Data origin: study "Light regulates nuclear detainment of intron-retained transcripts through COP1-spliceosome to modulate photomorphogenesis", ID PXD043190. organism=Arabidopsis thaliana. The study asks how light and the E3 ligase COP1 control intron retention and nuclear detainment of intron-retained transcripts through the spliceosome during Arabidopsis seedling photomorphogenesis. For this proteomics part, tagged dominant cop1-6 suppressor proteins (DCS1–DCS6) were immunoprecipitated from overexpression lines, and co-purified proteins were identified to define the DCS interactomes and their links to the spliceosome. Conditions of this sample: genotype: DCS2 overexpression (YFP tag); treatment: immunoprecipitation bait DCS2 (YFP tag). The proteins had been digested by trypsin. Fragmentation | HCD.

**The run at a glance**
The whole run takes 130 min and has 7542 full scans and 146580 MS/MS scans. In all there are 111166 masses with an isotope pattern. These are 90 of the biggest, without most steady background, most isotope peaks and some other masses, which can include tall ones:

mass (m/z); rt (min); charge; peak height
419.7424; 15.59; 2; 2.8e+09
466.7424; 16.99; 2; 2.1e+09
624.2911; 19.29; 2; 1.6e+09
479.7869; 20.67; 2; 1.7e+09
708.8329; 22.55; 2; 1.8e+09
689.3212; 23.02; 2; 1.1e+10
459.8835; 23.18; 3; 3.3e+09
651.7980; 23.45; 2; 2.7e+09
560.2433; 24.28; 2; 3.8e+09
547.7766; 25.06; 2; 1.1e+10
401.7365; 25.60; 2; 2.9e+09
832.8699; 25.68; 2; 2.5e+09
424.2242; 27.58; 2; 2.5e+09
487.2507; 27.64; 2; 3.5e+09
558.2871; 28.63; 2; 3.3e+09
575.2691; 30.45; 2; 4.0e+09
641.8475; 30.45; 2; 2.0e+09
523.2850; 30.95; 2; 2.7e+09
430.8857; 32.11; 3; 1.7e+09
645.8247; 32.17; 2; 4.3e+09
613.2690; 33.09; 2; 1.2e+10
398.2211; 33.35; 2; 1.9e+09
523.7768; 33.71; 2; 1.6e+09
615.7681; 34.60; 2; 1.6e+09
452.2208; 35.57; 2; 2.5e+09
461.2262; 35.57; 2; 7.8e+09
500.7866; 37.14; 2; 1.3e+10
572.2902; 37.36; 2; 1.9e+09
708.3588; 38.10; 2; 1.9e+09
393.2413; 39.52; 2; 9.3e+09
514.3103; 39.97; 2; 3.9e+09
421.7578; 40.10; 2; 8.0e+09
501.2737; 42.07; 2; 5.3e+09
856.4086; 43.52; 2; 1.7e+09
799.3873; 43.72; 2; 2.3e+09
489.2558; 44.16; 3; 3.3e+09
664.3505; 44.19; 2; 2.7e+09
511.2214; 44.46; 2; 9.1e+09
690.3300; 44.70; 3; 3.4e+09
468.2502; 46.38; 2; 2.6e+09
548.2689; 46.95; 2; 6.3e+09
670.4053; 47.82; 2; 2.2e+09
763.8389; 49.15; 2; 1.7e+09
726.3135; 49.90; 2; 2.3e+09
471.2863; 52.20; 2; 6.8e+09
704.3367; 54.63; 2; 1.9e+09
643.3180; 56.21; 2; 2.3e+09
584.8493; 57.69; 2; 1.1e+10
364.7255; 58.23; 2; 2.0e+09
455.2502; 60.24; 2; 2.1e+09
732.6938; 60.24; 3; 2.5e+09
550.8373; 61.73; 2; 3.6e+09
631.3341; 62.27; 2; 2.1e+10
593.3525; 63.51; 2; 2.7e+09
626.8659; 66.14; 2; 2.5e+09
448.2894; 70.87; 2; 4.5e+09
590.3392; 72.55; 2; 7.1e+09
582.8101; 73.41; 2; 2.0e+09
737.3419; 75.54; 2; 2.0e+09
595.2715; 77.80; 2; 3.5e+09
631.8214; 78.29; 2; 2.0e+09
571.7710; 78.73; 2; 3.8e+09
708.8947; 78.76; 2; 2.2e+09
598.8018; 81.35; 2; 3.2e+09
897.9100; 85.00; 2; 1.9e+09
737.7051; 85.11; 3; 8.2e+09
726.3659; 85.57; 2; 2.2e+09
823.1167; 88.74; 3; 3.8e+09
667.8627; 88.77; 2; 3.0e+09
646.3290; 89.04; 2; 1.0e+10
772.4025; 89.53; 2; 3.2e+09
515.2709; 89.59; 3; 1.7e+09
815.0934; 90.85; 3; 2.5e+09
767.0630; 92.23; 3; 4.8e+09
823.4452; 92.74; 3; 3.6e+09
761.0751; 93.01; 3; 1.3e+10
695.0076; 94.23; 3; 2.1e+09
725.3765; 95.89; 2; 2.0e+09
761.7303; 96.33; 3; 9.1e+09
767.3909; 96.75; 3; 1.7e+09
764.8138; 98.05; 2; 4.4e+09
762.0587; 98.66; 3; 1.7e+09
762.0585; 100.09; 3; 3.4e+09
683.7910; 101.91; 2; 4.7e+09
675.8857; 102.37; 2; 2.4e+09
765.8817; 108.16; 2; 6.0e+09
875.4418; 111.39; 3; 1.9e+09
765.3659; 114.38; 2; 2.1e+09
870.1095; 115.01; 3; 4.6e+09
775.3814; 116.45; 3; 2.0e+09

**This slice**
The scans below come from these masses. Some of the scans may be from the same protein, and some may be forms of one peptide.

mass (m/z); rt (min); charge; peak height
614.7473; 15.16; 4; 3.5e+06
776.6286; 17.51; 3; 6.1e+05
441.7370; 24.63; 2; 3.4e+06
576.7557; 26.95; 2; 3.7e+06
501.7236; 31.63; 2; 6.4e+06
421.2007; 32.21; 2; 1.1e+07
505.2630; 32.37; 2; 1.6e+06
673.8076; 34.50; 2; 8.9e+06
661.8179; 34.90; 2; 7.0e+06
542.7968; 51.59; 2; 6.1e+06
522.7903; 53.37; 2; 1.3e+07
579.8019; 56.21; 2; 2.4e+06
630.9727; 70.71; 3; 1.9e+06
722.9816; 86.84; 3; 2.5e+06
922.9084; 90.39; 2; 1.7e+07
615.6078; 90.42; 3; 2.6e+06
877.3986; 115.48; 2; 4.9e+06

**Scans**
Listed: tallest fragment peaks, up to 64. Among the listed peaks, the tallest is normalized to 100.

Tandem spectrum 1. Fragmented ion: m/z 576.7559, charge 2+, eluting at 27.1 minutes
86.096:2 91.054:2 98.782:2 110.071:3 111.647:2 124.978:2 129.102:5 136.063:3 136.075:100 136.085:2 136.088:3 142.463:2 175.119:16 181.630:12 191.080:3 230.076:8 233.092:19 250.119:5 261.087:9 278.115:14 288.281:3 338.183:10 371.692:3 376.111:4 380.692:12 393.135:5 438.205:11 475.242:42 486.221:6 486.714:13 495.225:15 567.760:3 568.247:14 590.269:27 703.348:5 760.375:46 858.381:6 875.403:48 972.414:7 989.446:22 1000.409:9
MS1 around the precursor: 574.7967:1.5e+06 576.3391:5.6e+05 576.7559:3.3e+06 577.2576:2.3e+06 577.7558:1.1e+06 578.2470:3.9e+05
Plausible peptides: {"YNDGLDHYR": "firm"}
Protein: ATP sulfurylase 2 (APS2, Q43870)
Peak annotations: Imm-L/I at 86.10, Imm-H at 110.07, Imm-Y at 136.08, y_1 at 175.12, internal ND at 230.08, a_2 at 250.12, b_2-NH3 at 261.09, b_2 at 278.12, y_2 at 338.18, b_3-NH3 at 376.11, y_6^2+ at 380.69, y_7^2+ at 438.21, y_3 at 475.24, y_8-H2O^2+ at 486.22, y_8-NH3^2+ at 486.71, y_8^2+ at 495.23, prec-NH3^2+ at 568.25, y_4 at 590.27, y_5 at 703.35, y_6 at 760.38, y_7-NH3 at 858.38, y_7 at 875.40, y_8-NH3 at 972.41, y_8 at 989.45

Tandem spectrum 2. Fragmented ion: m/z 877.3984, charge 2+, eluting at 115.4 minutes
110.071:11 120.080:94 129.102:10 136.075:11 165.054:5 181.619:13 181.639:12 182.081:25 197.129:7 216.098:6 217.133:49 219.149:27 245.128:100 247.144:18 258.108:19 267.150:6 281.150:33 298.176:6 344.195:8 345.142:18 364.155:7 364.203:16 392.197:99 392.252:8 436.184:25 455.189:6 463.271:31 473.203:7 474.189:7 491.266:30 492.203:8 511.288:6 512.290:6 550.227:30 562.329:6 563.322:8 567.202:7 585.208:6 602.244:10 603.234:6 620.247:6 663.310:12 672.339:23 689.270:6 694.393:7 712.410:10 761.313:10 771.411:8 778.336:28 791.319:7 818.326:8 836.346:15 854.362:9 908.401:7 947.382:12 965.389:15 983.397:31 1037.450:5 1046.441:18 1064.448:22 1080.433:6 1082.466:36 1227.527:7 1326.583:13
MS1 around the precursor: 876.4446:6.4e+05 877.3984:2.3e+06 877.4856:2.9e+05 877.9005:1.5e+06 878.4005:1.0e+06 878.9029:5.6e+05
Plausible peptides: {"SSTSQESFEVPFFVY": "firm"}
Protein: Transmembrane protein (C24_LOCUS15394, A0A5S9XJV4)
Peak annotations: Imm-F at 120.08, Imm-Y at 136.08, y_1 at 182.08, b_3-H2O at 258.11, y_2 at 281.15, internal VPF at 344.20, b_4-H2O at 345.14, internal PFF at 392.20, b_5-H2O at 473.20, b_5-NH3 at 474.19, internal VPFF at 491.27, b_6-H2O at 602.24, b_6-NH3 at 603.23, b_6 at 620.25, y_5 at 672.34, b_7-H2O at 689.27, y_6 at 771.41, b_8-H2O at 836.35, b_8 at 854.36, b_9-H2O at 965.39, b_9 at 983.40, b_10-H2O at 1064.45, b_10 at 1082.47, b_12 at 1326.58

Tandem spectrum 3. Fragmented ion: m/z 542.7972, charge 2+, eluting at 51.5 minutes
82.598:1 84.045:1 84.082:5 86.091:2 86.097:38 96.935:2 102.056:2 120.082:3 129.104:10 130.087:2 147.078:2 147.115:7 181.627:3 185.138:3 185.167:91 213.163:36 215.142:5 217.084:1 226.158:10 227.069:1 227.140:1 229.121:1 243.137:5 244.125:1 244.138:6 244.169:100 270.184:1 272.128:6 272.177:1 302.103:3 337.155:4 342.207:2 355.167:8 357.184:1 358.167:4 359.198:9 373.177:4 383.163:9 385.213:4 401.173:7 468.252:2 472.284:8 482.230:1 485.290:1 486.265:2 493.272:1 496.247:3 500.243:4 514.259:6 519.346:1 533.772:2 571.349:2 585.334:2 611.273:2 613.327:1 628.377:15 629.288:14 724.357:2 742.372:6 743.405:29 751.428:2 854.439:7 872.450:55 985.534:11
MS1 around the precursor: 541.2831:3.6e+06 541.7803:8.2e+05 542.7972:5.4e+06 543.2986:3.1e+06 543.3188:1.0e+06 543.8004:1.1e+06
Plausible peptides: {"VLEDGVLDPK": "firm"}
Protein: ATP sulfurylase 2 (APS2, Q43870)
Peak annotations: Imm-E-H2O at 84.05, Imm-K-NH3 at 84.08, Imm-L/I at 86.10, Imm-E at 102.06, y_1-H2O at 129.10, y_1-NH3 at 130.09, y_1 at 147.12, a_2 at 185.17, b_2 at 213.16, internal LE-CO at 215.14, y_2-H2O at 226.16, y_2-NH3 at 227.14, internal LD at 229.12, internal LE at 243.14, y_2 at 244.17, internal GVL at 270.18, internal DGV at 272.13, internal EDG at 302.10, b_3 at 342.21, internal LED at 358.17, y_3 at 359.20, internal DGVL at 385.21, internal EDGV at 401.17, y_4 at 472.28, a_5 at 486.27, y_9^2+ at 493.27, b_5-H2O at 496.25, b_5 at 514.26, y_5 at 571.35, a_6 at 585.33, b_6 at 613.33, y_6 at 628.38, y_7 at 743.41, y_8-H2O at 854.44, y_8 at 872.45, y_9 at 985.53

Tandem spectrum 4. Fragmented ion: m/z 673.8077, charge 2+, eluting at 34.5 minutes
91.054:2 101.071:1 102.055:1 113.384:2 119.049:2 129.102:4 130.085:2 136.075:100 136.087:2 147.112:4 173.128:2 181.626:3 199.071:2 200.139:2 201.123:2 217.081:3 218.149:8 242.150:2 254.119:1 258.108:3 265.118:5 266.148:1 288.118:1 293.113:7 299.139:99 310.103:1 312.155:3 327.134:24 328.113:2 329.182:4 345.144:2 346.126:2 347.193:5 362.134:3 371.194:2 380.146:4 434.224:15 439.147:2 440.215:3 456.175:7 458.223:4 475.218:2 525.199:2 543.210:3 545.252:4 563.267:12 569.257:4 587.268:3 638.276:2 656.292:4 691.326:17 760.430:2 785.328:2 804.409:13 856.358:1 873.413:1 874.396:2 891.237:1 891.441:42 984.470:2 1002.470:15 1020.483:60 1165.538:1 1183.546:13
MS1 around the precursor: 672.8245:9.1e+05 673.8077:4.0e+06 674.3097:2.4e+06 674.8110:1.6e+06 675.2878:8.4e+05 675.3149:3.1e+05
Plausible peptides: {"YYESLQESEAK": "firm"}
Protein: ATP sulfurylase 2 (APS2, Q43870)
Peak annotations: Imm-Q at 101.07, Imm-E at 102.06, y_1-H2O at 129.10, y_1-NH3 at 130.09, Imm-Y at 136.08, y_1 at 147.11, internal ES-H2O at 199.07, y_2-H2O at 200.14, y_2-NH3 at 201.12, internal ES at 217.08, y_2 at 218.15, internal LQ at 242.15, internal QE at 258.11, internal YE-CO at 265.12, internal SEA at 288.12, internal YE at 293.11, a_2 at 299.14, b_2 at 327.13, internal ESE-H2O at 328.11, y_3-H2O at 329.18, internal ESE at 346.13, y_3 at 347.19, internal YES-H2O at 362.13, internal LQE at 371.19, internal YES at 380.15, y_4 at 434.22, b_3 at 456.18, internal ESLQ at 458.22, b_4-H2O at 525.20, b_4 at 543.21, y_5-H2O at 545.25, y_5 at 563.27, b_5-H2O at 638.28, b_5 at 656.29, y_6 at 691.33, y_7 at 804.41, y_8 at 891.44, y_9-H2O at 1002.47, y_9 at 1020.48, y_10-H2O at 1165.54, y_10 at 1183.55

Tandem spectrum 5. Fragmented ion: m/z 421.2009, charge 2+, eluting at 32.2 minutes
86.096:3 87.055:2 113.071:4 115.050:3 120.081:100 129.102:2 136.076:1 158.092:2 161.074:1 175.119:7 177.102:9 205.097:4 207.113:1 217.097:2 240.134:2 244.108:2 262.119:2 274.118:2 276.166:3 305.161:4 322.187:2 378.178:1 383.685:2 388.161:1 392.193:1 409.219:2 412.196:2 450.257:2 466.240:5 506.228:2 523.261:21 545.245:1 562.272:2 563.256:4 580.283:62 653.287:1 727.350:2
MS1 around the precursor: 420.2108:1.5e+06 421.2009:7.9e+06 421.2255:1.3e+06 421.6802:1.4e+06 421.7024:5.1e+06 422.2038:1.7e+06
Plausible peptides: not identified

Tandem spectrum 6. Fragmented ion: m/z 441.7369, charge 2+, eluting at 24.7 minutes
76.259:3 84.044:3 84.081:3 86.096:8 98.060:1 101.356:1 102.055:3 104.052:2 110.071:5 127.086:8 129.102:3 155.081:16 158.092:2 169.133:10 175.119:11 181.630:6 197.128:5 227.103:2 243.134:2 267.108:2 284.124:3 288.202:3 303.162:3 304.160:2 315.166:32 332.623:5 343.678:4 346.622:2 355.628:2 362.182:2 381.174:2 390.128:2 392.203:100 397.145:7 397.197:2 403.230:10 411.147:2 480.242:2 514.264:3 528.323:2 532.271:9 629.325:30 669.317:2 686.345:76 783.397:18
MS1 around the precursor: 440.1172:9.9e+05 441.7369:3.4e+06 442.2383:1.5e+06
Plausible peptides: {"VPGPEVER": "firm"}
Protein: Nitrilase 3 (NIT3, P46010) (or a close relative)
Peak annotations: Imm-E-H2O at 84.04, Imm-E at 102.06, internal PG-CO at 127.09, internal PG at 155.08, y_1-NH3 at 158.09, a_2 at 169.13, y_1 at 175.12, b_2 at 197.13, internal PE at 227.10, internal GPE at 284.12, y_2 at 304.16, y_5^2+ at 315.17, y_6^2+ at 343.68, internal PGPE at 381.17, y_7^2+ at 392.20, y_3 at 403.23, b_5 at 480.24, y_4-H2O at 514.26, y_4 at 532.27, y_5 at 629.33, y_6-NH3 at 669.32, y_6 at 686.35, y_7 at 783.40

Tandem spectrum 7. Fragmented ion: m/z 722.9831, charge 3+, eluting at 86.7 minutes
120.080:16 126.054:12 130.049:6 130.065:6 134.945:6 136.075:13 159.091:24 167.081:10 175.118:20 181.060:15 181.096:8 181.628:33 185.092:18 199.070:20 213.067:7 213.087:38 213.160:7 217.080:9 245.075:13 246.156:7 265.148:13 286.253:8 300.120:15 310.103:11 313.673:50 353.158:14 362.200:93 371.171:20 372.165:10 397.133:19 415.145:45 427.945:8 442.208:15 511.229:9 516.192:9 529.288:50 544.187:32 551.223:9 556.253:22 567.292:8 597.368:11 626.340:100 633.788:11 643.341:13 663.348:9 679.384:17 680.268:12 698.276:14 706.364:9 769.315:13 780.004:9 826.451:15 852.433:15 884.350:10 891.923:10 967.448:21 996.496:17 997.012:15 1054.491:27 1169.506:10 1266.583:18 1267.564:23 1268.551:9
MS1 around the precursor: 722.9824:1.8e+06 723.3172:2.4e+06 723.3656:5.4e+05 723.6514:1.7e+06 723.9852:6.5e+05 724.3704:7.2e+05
Plausible peptides: {"ESEPSWANPDSDEPPPWAR": "firm"}
Protein: Transmembrane protein (C24_LOCUS15394, A0A5S9XJV4)
Peak annotations: Imm-W at 159.09, internal PS-H2O at 167.08, y_1 at 175.12, internal PS at 185.09, b_2-H2O at 199.07, internal PD at 213.09, b_2 at 217.08, internal DE at 245.08, y_2 at 246.16, y_4^2+ at 265.15, internal PDS at 300.12, y_5^2+ at 313.67, internal PSW-H2O at 353.16, y_6^2+ at 362.20, internal PSW at 371.17, internal WAN at 372.17, internal PDSD at 415.15, internal PSWA at 442.21, y_4 at 529.29, internal PDSDE at 544.19, internal PSWAN at 556.25, y_5 at 626.34, y_11^2+ at 633.79, b_6-H2O at 698.28, y_6-NH3 at 706.36, b_7-H2O at 769.32, y_7 at 852.43, b_8-NH3 at 884.35, y_8 at 967.45, y_9 at 1054.49, y_10 at 1169.51, y_11 at 1266.58

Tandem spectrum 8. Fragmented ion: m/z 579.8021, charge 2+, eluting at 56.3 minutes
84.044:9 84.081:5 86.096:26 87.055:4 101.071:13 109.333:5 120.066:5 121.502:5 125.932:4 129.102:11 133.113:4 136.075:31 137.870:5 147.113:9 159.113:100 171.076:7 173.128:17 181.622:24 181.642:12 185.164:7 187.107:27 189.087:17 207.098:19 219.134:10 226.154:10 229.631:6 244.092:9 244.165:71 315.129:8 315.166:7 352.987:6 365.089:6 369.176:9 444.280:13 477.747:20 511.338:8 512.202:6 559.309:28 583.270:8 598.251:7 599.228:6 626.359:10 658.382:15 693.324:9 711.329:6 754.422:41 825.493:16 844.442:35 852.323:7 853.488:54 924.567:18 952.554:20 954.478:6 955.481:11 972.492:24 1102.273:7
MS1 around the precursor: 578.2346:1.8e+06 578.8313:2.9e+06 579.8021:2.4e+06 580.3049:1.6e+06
Plausible peptides: {"SVQDAVDSIPK": "firm"}
Protein: Probable pectinesterase 68 (PME68, Q8LPF3)
Peak annotations: Imm-Q-NH3 at 84.04, Imm-K-NH3 at 84.08, Imm-L/I at 86.10, Imm-Q at 101.07, y_1-H2O at 129.10, y_1 at 147.11, a_2 at 159.11, b_2 at 187.11, y_2-H2O at 226.15, internal QD at 244.09, y_2 at 244.17, internal QDA at 315.13, b_3 at 315.17, y_4 at 444.28, y_9-H2O^2+ at 477.75, y_5 at 559.31, b_6-NH3 at 583.27, y_6 at 658.38, y_8 at 844.44, y_9-H2O at 954.48, y_9-NH3 at 955.48, y_9 at 972.49

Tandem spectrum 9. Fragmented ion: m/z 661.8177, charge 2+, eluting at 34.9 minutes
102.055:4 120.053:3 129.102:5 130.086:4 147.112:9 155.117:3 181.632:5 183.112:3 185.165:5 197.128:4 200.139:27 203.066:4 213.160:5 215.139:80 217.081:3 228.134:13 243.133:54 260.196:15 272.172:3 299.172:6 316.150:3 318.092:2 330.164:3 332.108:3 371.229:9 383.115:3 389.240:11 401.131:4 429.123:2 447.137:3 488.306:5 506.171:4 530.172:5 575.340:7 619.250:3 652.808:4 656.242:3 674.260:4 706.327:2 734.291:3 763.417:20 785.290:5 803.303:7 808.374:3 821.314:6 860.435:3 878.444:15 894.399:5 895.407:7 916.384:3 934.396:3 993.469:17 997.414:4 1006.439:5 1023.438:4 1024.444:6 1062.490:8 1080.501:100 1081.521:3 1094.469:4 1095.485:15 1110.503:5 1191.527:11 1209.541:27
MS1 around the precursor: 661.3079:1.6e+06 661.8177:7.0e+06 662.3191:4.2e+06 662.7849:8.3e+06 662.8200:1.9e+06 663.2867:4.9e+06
Plausible peptides: {"IESDDTSSVEIK": "firm"}
Protein: Molybdopterin synthase sulfur carrier subunit (At4g10100, Q9S7A3)
Peak annotations: Imm-E at 102.06, y_1-H2O at 129.10, y_1-NH3 at 130.09, y_1 at 147.11, internal SD at 203.07, a_2 at 215.14, internal ES at 217.08, b_2 at 243.13, y_2 at 260.20, internal SVE at 316.15, internal SDD at 318.09, b_3 at 330.16, internal ESD at 332.11, y_3-H2O at 371.23, y_3 at 389.24, internal ESDD at 447.14, y_4 at 488.31, y_5 at 575.34, prec-H2O^2+ at 652.81, y_7 at 763.42, y_8-H2O at 860.44, y_8 at 878.44, b_9-H2O at 916.38, b_9 at 934.40, y_9 at 993.47, y_10-H2O at 1062.49, y_10 at 1080.50, y_11-H2O at 1191.53, y_11 at 1209.54

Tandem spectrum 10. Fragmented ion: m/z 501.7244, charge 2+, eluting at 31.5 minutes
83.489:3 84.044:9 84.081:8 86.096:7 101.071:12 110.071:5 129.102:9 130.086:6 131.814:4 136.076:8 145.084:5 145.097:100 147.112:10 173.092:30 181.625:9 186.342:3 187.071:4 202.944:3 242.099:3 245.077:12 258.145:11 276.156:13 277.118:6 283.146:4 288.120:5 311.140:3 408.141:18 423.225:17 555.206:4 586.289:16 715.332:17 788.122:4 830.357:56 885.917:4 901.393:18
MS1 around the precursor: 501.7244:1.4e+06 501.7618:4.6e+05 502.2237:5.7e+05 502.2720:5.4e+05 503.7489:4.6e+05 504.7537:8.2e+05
Plausible peptides: {"TADEYFEK": "firm"}
Protein: ATP synthase subunit d, mitochondrial (At3g52300, Q9FT52)
Peak annotations: Imm-E-H2O at 84.04, Imm-K-NH3 at 84.08, y_1-H2O at 129.10, y_1-NH3 at 130.09, Imm-Y at 136.08, a_2 at 145.10, y_1 at 147.11, b_2 at 173.09, internal AD at 187.07, internal DE at 245.08, y_2-H2O at 258.15, y_2 at 276.16, internal FE at 277.12, internal YF-CO at 283.15, b_3 at 288.12, internal YF at 311.14, internal DEY at 408.14, y_3 at 423.23, internal DEYF at 555.21, y_4 at 586.29, y_5 at 715.33, y_6 at 830.36, y_7 at 901.39

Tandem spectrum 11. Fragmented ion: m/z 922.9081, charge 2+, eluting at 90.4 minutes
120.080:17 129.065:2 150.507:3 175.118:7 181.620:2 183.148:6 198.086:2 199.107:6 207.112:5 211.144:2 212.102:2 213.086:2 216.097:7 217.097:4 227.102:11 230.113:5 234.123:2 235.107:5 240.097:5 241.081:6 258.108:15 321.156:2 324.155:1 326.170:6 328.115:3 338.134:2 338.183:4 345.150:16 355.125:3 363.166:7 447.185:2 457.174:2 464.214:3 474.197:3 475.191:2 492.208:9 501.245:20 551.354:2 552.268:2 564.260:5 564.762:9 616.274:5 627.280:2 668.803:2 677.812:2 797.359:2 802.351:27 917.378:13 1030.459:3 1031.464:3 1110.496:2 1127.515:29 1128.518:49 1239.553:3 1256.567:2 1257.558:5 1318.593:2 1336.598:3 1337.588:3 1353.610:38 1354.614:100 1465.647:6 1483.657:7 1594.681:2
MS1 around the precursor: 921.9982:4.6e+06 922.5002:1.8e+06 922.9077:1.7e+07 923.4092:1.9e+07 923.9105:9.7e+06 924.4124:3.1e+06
Plausible peptides: {"FSQEPEPIDWDYYR": "firm"}
Protein: ATP synthase subunit d, mitochondrial (At3g52300, Q9FT52)
Peak annotations: Imm-F at 120.08, y_1 at 175.12, internal PI-CO at 183.15, internal SQ-H2O at 198.09, internal EP-CO at 199.11, a_2 at 207.11, internal PI at 211.14, internal SQ at 216.10, b_2-H2O at 217.10, internal EP at 227.10, internal QE-CO at 230.11, b_2 at 235.11, internal QE-H2O at 240.10, internal QE at 258.11, y_2-NH3 at 321.16, internal PEP at 324.16, internal PID at 326.17, y_2 at 338.18, b_3 at 363.17, a_4 at 464.21, b_4-H2O at 474.20, b_4 at 492.21, y_3 at 501.25, internal PEPID at 552.27, y_8^2+ at 564.26, y_4 at 616.27, internal PIDWD at 627.28, y_10-NH3^2+ at 668.80, y_5 at 802.35, y_6 at 917.38, y_7 at 1030.46, y_7 M+1 at 1031.46, y_8-NH3 at 1110.50, y_8 at 1127.52, y_9 at 1256.57, y_10-NH3 at 1336.60, y_10 at 1353.61

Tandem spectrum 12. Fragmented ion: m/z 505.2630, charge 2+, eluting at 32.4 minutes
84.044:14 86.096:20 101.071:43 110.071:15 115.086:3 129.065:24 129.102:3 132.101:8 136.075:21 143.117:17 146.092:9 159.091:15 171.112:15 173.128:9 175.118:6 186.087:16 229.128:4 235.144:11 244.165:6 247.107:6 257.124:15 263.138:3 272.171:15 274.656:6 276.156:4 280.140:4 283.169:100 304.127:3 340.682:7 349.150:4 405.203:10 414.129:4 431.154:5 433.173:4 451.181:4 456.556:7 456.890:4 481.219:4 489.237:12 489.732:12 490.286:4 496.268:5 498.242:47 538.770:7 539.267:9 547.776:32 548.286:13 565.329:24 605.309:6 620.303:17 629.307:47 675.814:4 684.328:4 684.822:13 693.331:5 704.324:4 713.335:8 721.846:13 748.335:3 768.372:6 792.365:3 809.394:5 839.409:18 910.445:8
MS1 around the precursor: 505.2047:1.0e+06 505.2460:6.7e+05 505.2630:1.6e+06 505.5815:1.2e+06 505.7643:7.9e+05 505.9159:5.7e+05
Plausible peptides: {"VAAYDTIEK": "firm"}
Protein: ATP sulfurylase 2 (APS2, Q43870)
Peak annotations: Imm-E-H2O at 84.04, Imm-L/I at 86.10, y_1-H2O at 129.10, Imm-Y at 136.08, a_2 at 143.12, b_2 at 171.11, y_2 at 276.16, y_4 at 490.29, y_5 at 605.31, y_6 at 768.37, y_7 at 839.41, y_8 at 910.45

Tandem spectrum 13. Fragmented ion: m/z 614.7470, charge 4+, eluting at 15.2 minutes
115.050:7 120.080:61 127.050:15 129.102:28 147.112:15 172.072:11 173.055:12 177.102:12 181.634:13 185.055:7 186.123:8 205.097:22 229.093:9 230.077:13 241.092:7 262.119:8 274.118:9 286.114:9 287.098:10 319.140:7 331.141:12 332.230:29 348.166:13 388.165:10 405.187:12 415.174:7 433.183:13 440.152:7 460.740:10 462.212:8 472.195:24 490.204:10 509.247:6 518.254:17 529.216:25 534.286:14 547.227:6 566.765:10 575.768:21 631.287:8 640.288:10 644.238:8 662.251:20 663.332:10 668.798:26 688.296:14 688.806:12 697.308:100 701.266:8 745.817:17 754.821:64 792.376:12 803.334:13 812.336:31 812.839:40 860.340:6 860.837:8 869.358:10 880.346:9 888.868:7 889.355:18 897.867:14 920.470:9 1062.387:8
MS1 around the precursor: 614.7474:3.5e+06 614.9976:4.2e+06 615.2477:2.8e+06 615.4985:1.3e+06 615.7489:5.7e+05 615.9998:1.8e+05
Plausible peptides: {"FGGGGGGGDGNDDGGEDDKEESDGKK": "firm"}
Protein: Protein FATTY ACID EXPORT 2, chloroplastic (FAX2, Q94A32)
Peak annotations: internal GG at 115.05, Imm-F at 120.08, y_1-H2O at 129.10, y_1 at 147.11, internal GN at 172.07, internal GD at 173.06, a_2 at 177.10, internal GK at 186.12, b_2 at 205.10, internal GGGG at 229.09, internal ND at 230.08, b_3 at 262.12, internal DGN at 287.10, b_4 at 319.14, y_3 at 332.23, a_6 at 405.19, b_6-H2O at 415.17, b_6 at 433.18, y_8^2+ at 460.74, a_7 at 462.21, b_7-H2O at 472.20, b_7 at 490.20, y_9-H2O^2+ at 509.25, y_9^2+ at 518.25, b_8-H2O at 529.22, y_5 at 534.29, b_8 at 547.23, y_10-H2O^2+ at 566.77, y_10^2+ at 575.77, y_11-H2O^2+ at 631.29, y_11^2+ at 640.29, b_9-H2O at 644.24, b_9 at 662.25, y_6 at 663.33, y_12^2+ at 668.80, y_13-H2O^2+ at 688.30, y_13^2+ at 697.31, b_10-H2O at 701.27, y_14-H2O^2+ at 745.82, y_14^2+ at 754.82, y_7 at 792.38, y_15-H2O^2+ at 803.33, y_15^2+ at 812.34, y_15^2+ M+1 at 812.84, y_16-NH3^2+ at 860.84, y_16^2+ at 869.36, y_17-H2O^2+ at 888.87, y_17-NH3^2+ at 889.36, y_17^2+ at 897.87, y_8 at 920.47

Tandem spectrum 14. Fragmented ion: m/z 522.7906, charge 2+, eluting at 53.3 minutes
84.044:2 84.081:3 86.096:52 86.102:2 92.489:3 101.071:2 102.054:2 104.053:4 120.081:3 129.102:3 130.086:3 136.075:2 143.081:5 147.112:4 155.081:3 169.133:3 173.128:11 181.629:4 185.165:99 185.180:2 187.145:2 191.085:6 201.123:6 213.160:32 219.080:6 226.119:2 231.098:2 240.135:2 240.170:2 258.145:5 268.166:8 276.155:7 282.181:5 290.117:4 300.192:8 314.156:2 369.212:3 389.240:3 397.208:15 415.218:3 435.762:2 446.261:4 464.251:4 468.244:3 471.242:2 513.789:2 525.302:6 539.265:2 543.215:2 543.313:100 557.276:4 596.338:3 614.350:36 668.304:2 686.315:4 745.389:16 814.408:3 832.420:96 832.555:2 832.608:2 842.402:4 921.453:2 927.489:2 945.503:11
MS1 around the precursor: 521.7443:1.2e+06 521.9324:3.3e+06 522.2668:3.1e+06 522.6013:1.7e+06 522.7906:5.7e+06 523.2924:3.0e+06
Plausible peptides: {"VLSMAPGLEK": "firm"}
Protein: ATP sulfurylase 2 (APS2, Q43870)
Peak annotations: Imm-E-H2O at 84.04, Imm-K-NH3 at 84.08, Imm-L/I at 86.10, Imm-E at 102.05, Imm-M at 104.05, y_1-H2O at 129.10, y_1-NH3 at 130.09, y_1 at 147.11, internal PG at 155.08, internal LS-CO at 173.13, a_2 at 185.17, internal SM-CO at 191.09, internal LS at 201.12, b_2 at 213.16, internal SM at 219.08, internal APG at 226.12, y_2-H2O at 258.15, internal PGL at 268.17, y_2 at 276.16, b_3-H2O at 282.18, internal SMA at 290.12, b_3 at 300.19, y_3 at 389.24, internal PGLE at 397.21, y_4 at 446.26, y_9-H2O^2+ at 464.25, prec-H2O^2+ at 513.79, y_5-H2O at 525.30, y_5 at 543.31, y_6-H2O at 596.34, y_6 at 614.35, y_7 at 745.39, y_8-H2O at 814.41, y_8 at 832.42, y_9-H2O at 927.49, y_9 at 945.50

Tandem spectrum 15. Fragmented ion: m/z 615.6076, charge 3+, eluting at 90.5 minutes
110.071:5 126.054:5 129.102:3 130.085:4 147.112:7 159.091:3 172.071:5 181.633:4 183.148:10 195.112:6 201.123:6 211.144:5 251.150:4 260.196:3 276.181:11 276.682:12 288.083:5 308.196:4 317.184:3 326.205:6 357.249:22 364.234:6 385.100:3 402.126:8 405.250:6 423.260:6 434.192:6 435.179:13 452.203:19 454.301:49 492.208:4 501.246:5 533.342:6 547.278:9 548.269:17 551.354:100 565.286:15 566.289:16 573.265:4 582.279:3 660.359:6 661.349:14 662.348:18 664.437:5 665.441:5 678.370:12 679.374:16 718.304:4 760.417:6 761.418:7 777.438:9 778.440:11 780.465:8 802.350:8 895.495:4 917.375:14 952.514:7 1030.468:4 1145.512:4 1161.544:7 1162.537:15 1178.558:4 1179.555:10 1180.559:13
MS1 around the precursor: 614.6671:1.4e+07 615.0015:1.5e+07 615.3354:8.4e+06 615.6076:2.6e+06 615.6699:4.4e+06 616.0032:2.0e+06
The same neutral mass as scan 11, in a different charge state and at about the same time. The peaks in common include scan 11's b_4, y_3, y_5, y_6 and y_7.
Plausible peptides: {"FSQEPEPIDWDYYR": "good"}
Protein: ATP synthase subunit d, mitochondrial (At3g52300, Q9FT52)
Peak annotations: Imm-W at 159.09, b_4 at 492.21, y_3 at 501.25, b_6 at 718.30, y_5 at 802.35, y_6 at 917.38, y_7 at 1030.47
Probable second peptide in the scan: QWHIIVNGDDIPPPIK, charge 3, m/z 614.67; its peaks: y_1 at 147.11, y_2 at 260.20, y_3 at 357.25, b_3 at 452.20, y_4 at 454.30, y_5 at 551.35, b_4 at 565.29, y_6 at 664.44, b_5 at 678.37, b_6 at 777.44, b_10 at 1178.56

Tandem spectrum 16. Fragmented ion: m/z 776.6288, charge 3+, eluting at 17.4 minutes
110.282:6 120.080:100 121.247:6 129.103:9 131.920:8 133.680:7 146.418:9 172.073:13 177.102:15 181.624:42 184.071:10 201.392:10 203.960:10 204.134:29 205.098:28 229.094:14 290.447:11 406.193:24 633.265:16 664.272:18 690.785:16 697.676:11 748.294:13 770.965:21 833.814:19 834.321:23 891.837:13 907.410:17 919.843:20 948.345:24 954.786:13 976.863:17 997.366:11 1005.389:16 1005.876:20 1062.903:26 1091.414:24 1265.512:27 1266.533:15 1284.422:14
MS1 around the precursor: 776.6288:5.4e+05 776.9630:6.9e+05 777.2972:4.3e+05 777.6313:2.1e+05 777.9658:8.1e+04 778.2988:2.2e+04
Relative to scan 13, this peptide measures about 128.09 Da lighter. The peaks in common include scan 13's b_2. Moved by the same mass, divided by the ion's charge: that scan's y_3 to 204.13 (y_2 here), y_5 to 406.19 (y_4 here), y_7 to 664.27 (y_6 here), y_13^2+ to 633.27 (y_12^2+ here), y_14^2+ to 690.79 (y_13^2+ here).
Plausible peptides: {"FGGGGGGGDGNDDGGEDDKEESDGK": "firm"}
Protein: Protein FATTY ACID EXPORT 2, chloroplastic (FAX2, Q94A32)
Peak annotations: Imm-F at 120.08, y_1-H2O at 129.10, internal GN at 172.07, a_2 at 177.10, y_2 at 204.13, b_2 at 205.10, internal GGGG at 229.09, y_4 at 406.19, y_12^2+ at 633.27, y_6 at 664.27, y_13^2+ at 690.79, y_14^2+ at 748.29, prec-NH3^3+ at 770.97, y_16^2+ at 833.81, y_16^2+ M+1 at 834.32, y_8 at 907.41, y_18^2+ at 919.84, b_12 at 948.35, y_20^2+ at 976.86, y_21^2+ at 1005.39, y_12 at 1265.51

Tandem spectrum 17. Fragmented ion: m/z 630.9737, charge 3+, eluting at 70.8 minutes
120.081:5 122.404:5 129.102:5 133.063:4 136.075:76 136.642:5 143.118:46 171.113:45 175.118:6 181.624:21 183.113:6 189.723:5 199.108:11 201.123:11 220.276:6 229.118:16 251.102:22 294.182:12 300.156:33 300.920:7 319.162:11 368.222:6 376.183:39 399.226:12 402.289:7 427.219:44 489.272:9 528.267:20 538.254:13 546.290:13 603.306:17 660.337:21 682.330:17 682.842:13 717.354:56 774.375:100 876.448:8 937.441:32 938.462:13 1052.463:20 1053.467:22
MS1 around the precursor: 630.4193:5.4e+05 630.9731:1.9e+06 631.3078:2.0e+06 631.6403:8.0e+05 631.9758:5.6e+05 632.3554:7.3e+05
Plausible peptides: {"AVEVEPTIDYGGGGGIGGDK": "firm"}
Protein: Protein FATTY ACID EXPORT 2, chloroplastic (FAX2, Q94A32)
Peak annotations: y_1-H2O at 129.10, Imm-Y at 136.08, a_2 at 143.12, b_2 at 171.11, internal PT at 199.11, internal VE-CO at 201.12, internal VE at 229.12, b_3 at 300.16, y_3 at 319.16, y_4 at 376.18, b_4 at 399.23, internal VEPT at 427.22, y_5 at 489.27, b_5 at 528.27, y_6 at 546.29, y_7 at 603.31, y_8 at 660.34, y_15^2+ at 682.33, y_9 at 717.35, y_10 at 774.38, y_11 at 937.44, y_12 at 1052.46, y_12 M+1 at 1053.47

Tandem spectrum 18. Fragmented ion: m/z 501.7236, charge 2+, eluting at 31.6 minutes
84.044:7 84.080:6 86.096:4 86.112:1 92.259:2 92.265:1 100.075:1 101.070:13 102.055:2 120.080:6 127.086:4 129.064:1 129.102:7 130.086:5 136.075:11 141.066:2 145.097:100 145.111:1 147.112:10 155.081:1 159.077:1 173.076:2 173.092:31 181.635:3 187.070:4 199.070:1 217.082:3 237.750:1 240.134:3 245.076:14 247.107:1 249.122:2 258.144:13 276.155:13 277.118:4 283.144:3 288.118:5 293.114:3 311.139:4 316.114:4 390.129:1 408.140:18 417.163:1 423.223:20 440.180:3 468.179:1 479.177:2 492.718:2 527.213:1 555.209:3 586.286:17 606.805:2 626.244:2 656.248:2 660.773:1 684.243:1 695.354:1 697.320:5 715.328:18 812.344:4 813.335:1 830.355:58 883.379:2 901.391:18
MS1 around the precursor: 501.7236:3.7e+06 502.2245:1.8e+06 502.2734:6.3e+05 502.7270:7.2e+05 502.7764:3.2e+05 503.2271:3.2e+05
The same precursor as scan 10 and at about the same time. Recurring here: that scan's b_3, y_1, y_2, y_3, y_4, y_5, y_6 and y_7.
Plausible peptides: {"TADEYFEK": "firm"}
Protein: ATP synthase subunit d, mitochondrial (At3g52300, Q9FT52)
Peak annotations: Imm-E-H2O at 84.04, Imm-K-NH3 at 84.08, Imm-E at 102.06, Imm-F at 120.08, y_1-H2O at 129.10, y_1-NH3 at 130.09, Imm-Y at 136.08, a_2 at 145.10, y_1 at 147.11, b_2-H2O at 155.08, internal AD-CO at 159.08, b_2 at 173.09, internal AD at 187.07, internal DE-CO at 217.08, internal DE at 245.08, internal FE-CO at 249.12, y_2-H2O at 258.14, y_2 at 276.16, internal FE at 277.12, internal YF-CO at 283.14, b_3 at 288.12, internal EY at 293.11, internal YF at 311.14, internal ADE at 316.11, internal DEY-H2O at 390.13, internal DEY at 408.14, b_4 at 417.16, y_3 at 423.22, internal EYF at 440.18, internal ADEY at 479.18, prec-H2O^2+ at 492.72, internal DEYF at 555.21, y_4 at 586.29, y_5-H2O at 697.32, y_5 at 715.33, y_6-H2O at 812.34, y_6-NH3 at 813.34, y_6 at 830.36, y_7-H2O at 883.38, y_7 at 901.39

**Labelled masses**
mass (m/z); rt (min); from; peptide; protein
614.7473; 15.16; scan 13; FGGGGGGGDGNDDGGEDDKEESDGKK; FAX2
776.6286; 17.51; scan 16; FGGGGGGGDGNDDGGEDDKEESDGK; FAX2
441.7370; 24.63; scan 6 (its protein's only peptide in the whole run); VPGPEVER; NIT3 (or a close relative) (rests on one peptide)
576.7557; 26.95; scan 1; YNDGLDHYR; APS2
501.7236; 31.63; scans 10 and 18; TADEYFEK; At3g52300
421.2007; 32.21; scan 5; unassigned; -
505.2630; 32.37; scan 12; VAAYDTIEK; APS2
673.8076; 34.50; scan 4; YYESLQESEAK; APS2
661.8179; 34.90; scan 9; IESDDTSSVEIK; At4g10100
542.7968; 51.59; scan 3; VLEDGVLDPK; APS2
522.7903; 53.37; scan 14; VLSMAPGLEK; APS2
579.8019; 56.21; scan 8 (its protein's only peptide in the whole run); SVQDAVDSIPK; PME68 (rests on one peptide)
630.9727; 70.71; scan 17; AVEVEPTIDYGGGGGIGGDK; FAX2
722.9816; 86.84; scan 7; ESEPSWANPDSDEPPPWAR; Transmembrane protein (A0A5S9XJV4)
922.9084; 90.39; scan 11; FSQEPEPIDWDYYR; At3g52300
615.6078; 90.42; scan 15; FSQEPEPIDWDYYR; At3g52300
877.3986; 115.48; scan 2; SSTSQESFEVPFFVY; Transmembrane protein (A0A5S9XJV4)

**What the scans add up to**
- Scans 1, 3, 4, 12 and 14: 5 peptides of ATP sulfurylase 2 (APS2, Q43870). These scans cover residues 231-239, 317-326, 387-396, 404-412 and 459-469 of its 476 residues.
- Scans 2 and 7: 2 peptides of Transmembrane protein (C24_LOCUS15394, A0A5S9XJV4). These scans cover residues 69-87 and 92-106 of its 181 residues.
- Scans 10, 11, 15 and 18: 2 peptides of ATP synthase subunit d, mitochondrial (At3g52300, Q9FT52). These scans cover residues 55-68 and 142-149 of its 168 residues.
- Scans 13, 16 and 17: 3 peptides of Protein FATTY ACID EXPORT 2, chloroplastic (FAX2, Q94A32). These scans cover residues 85-130 of its 240 residues.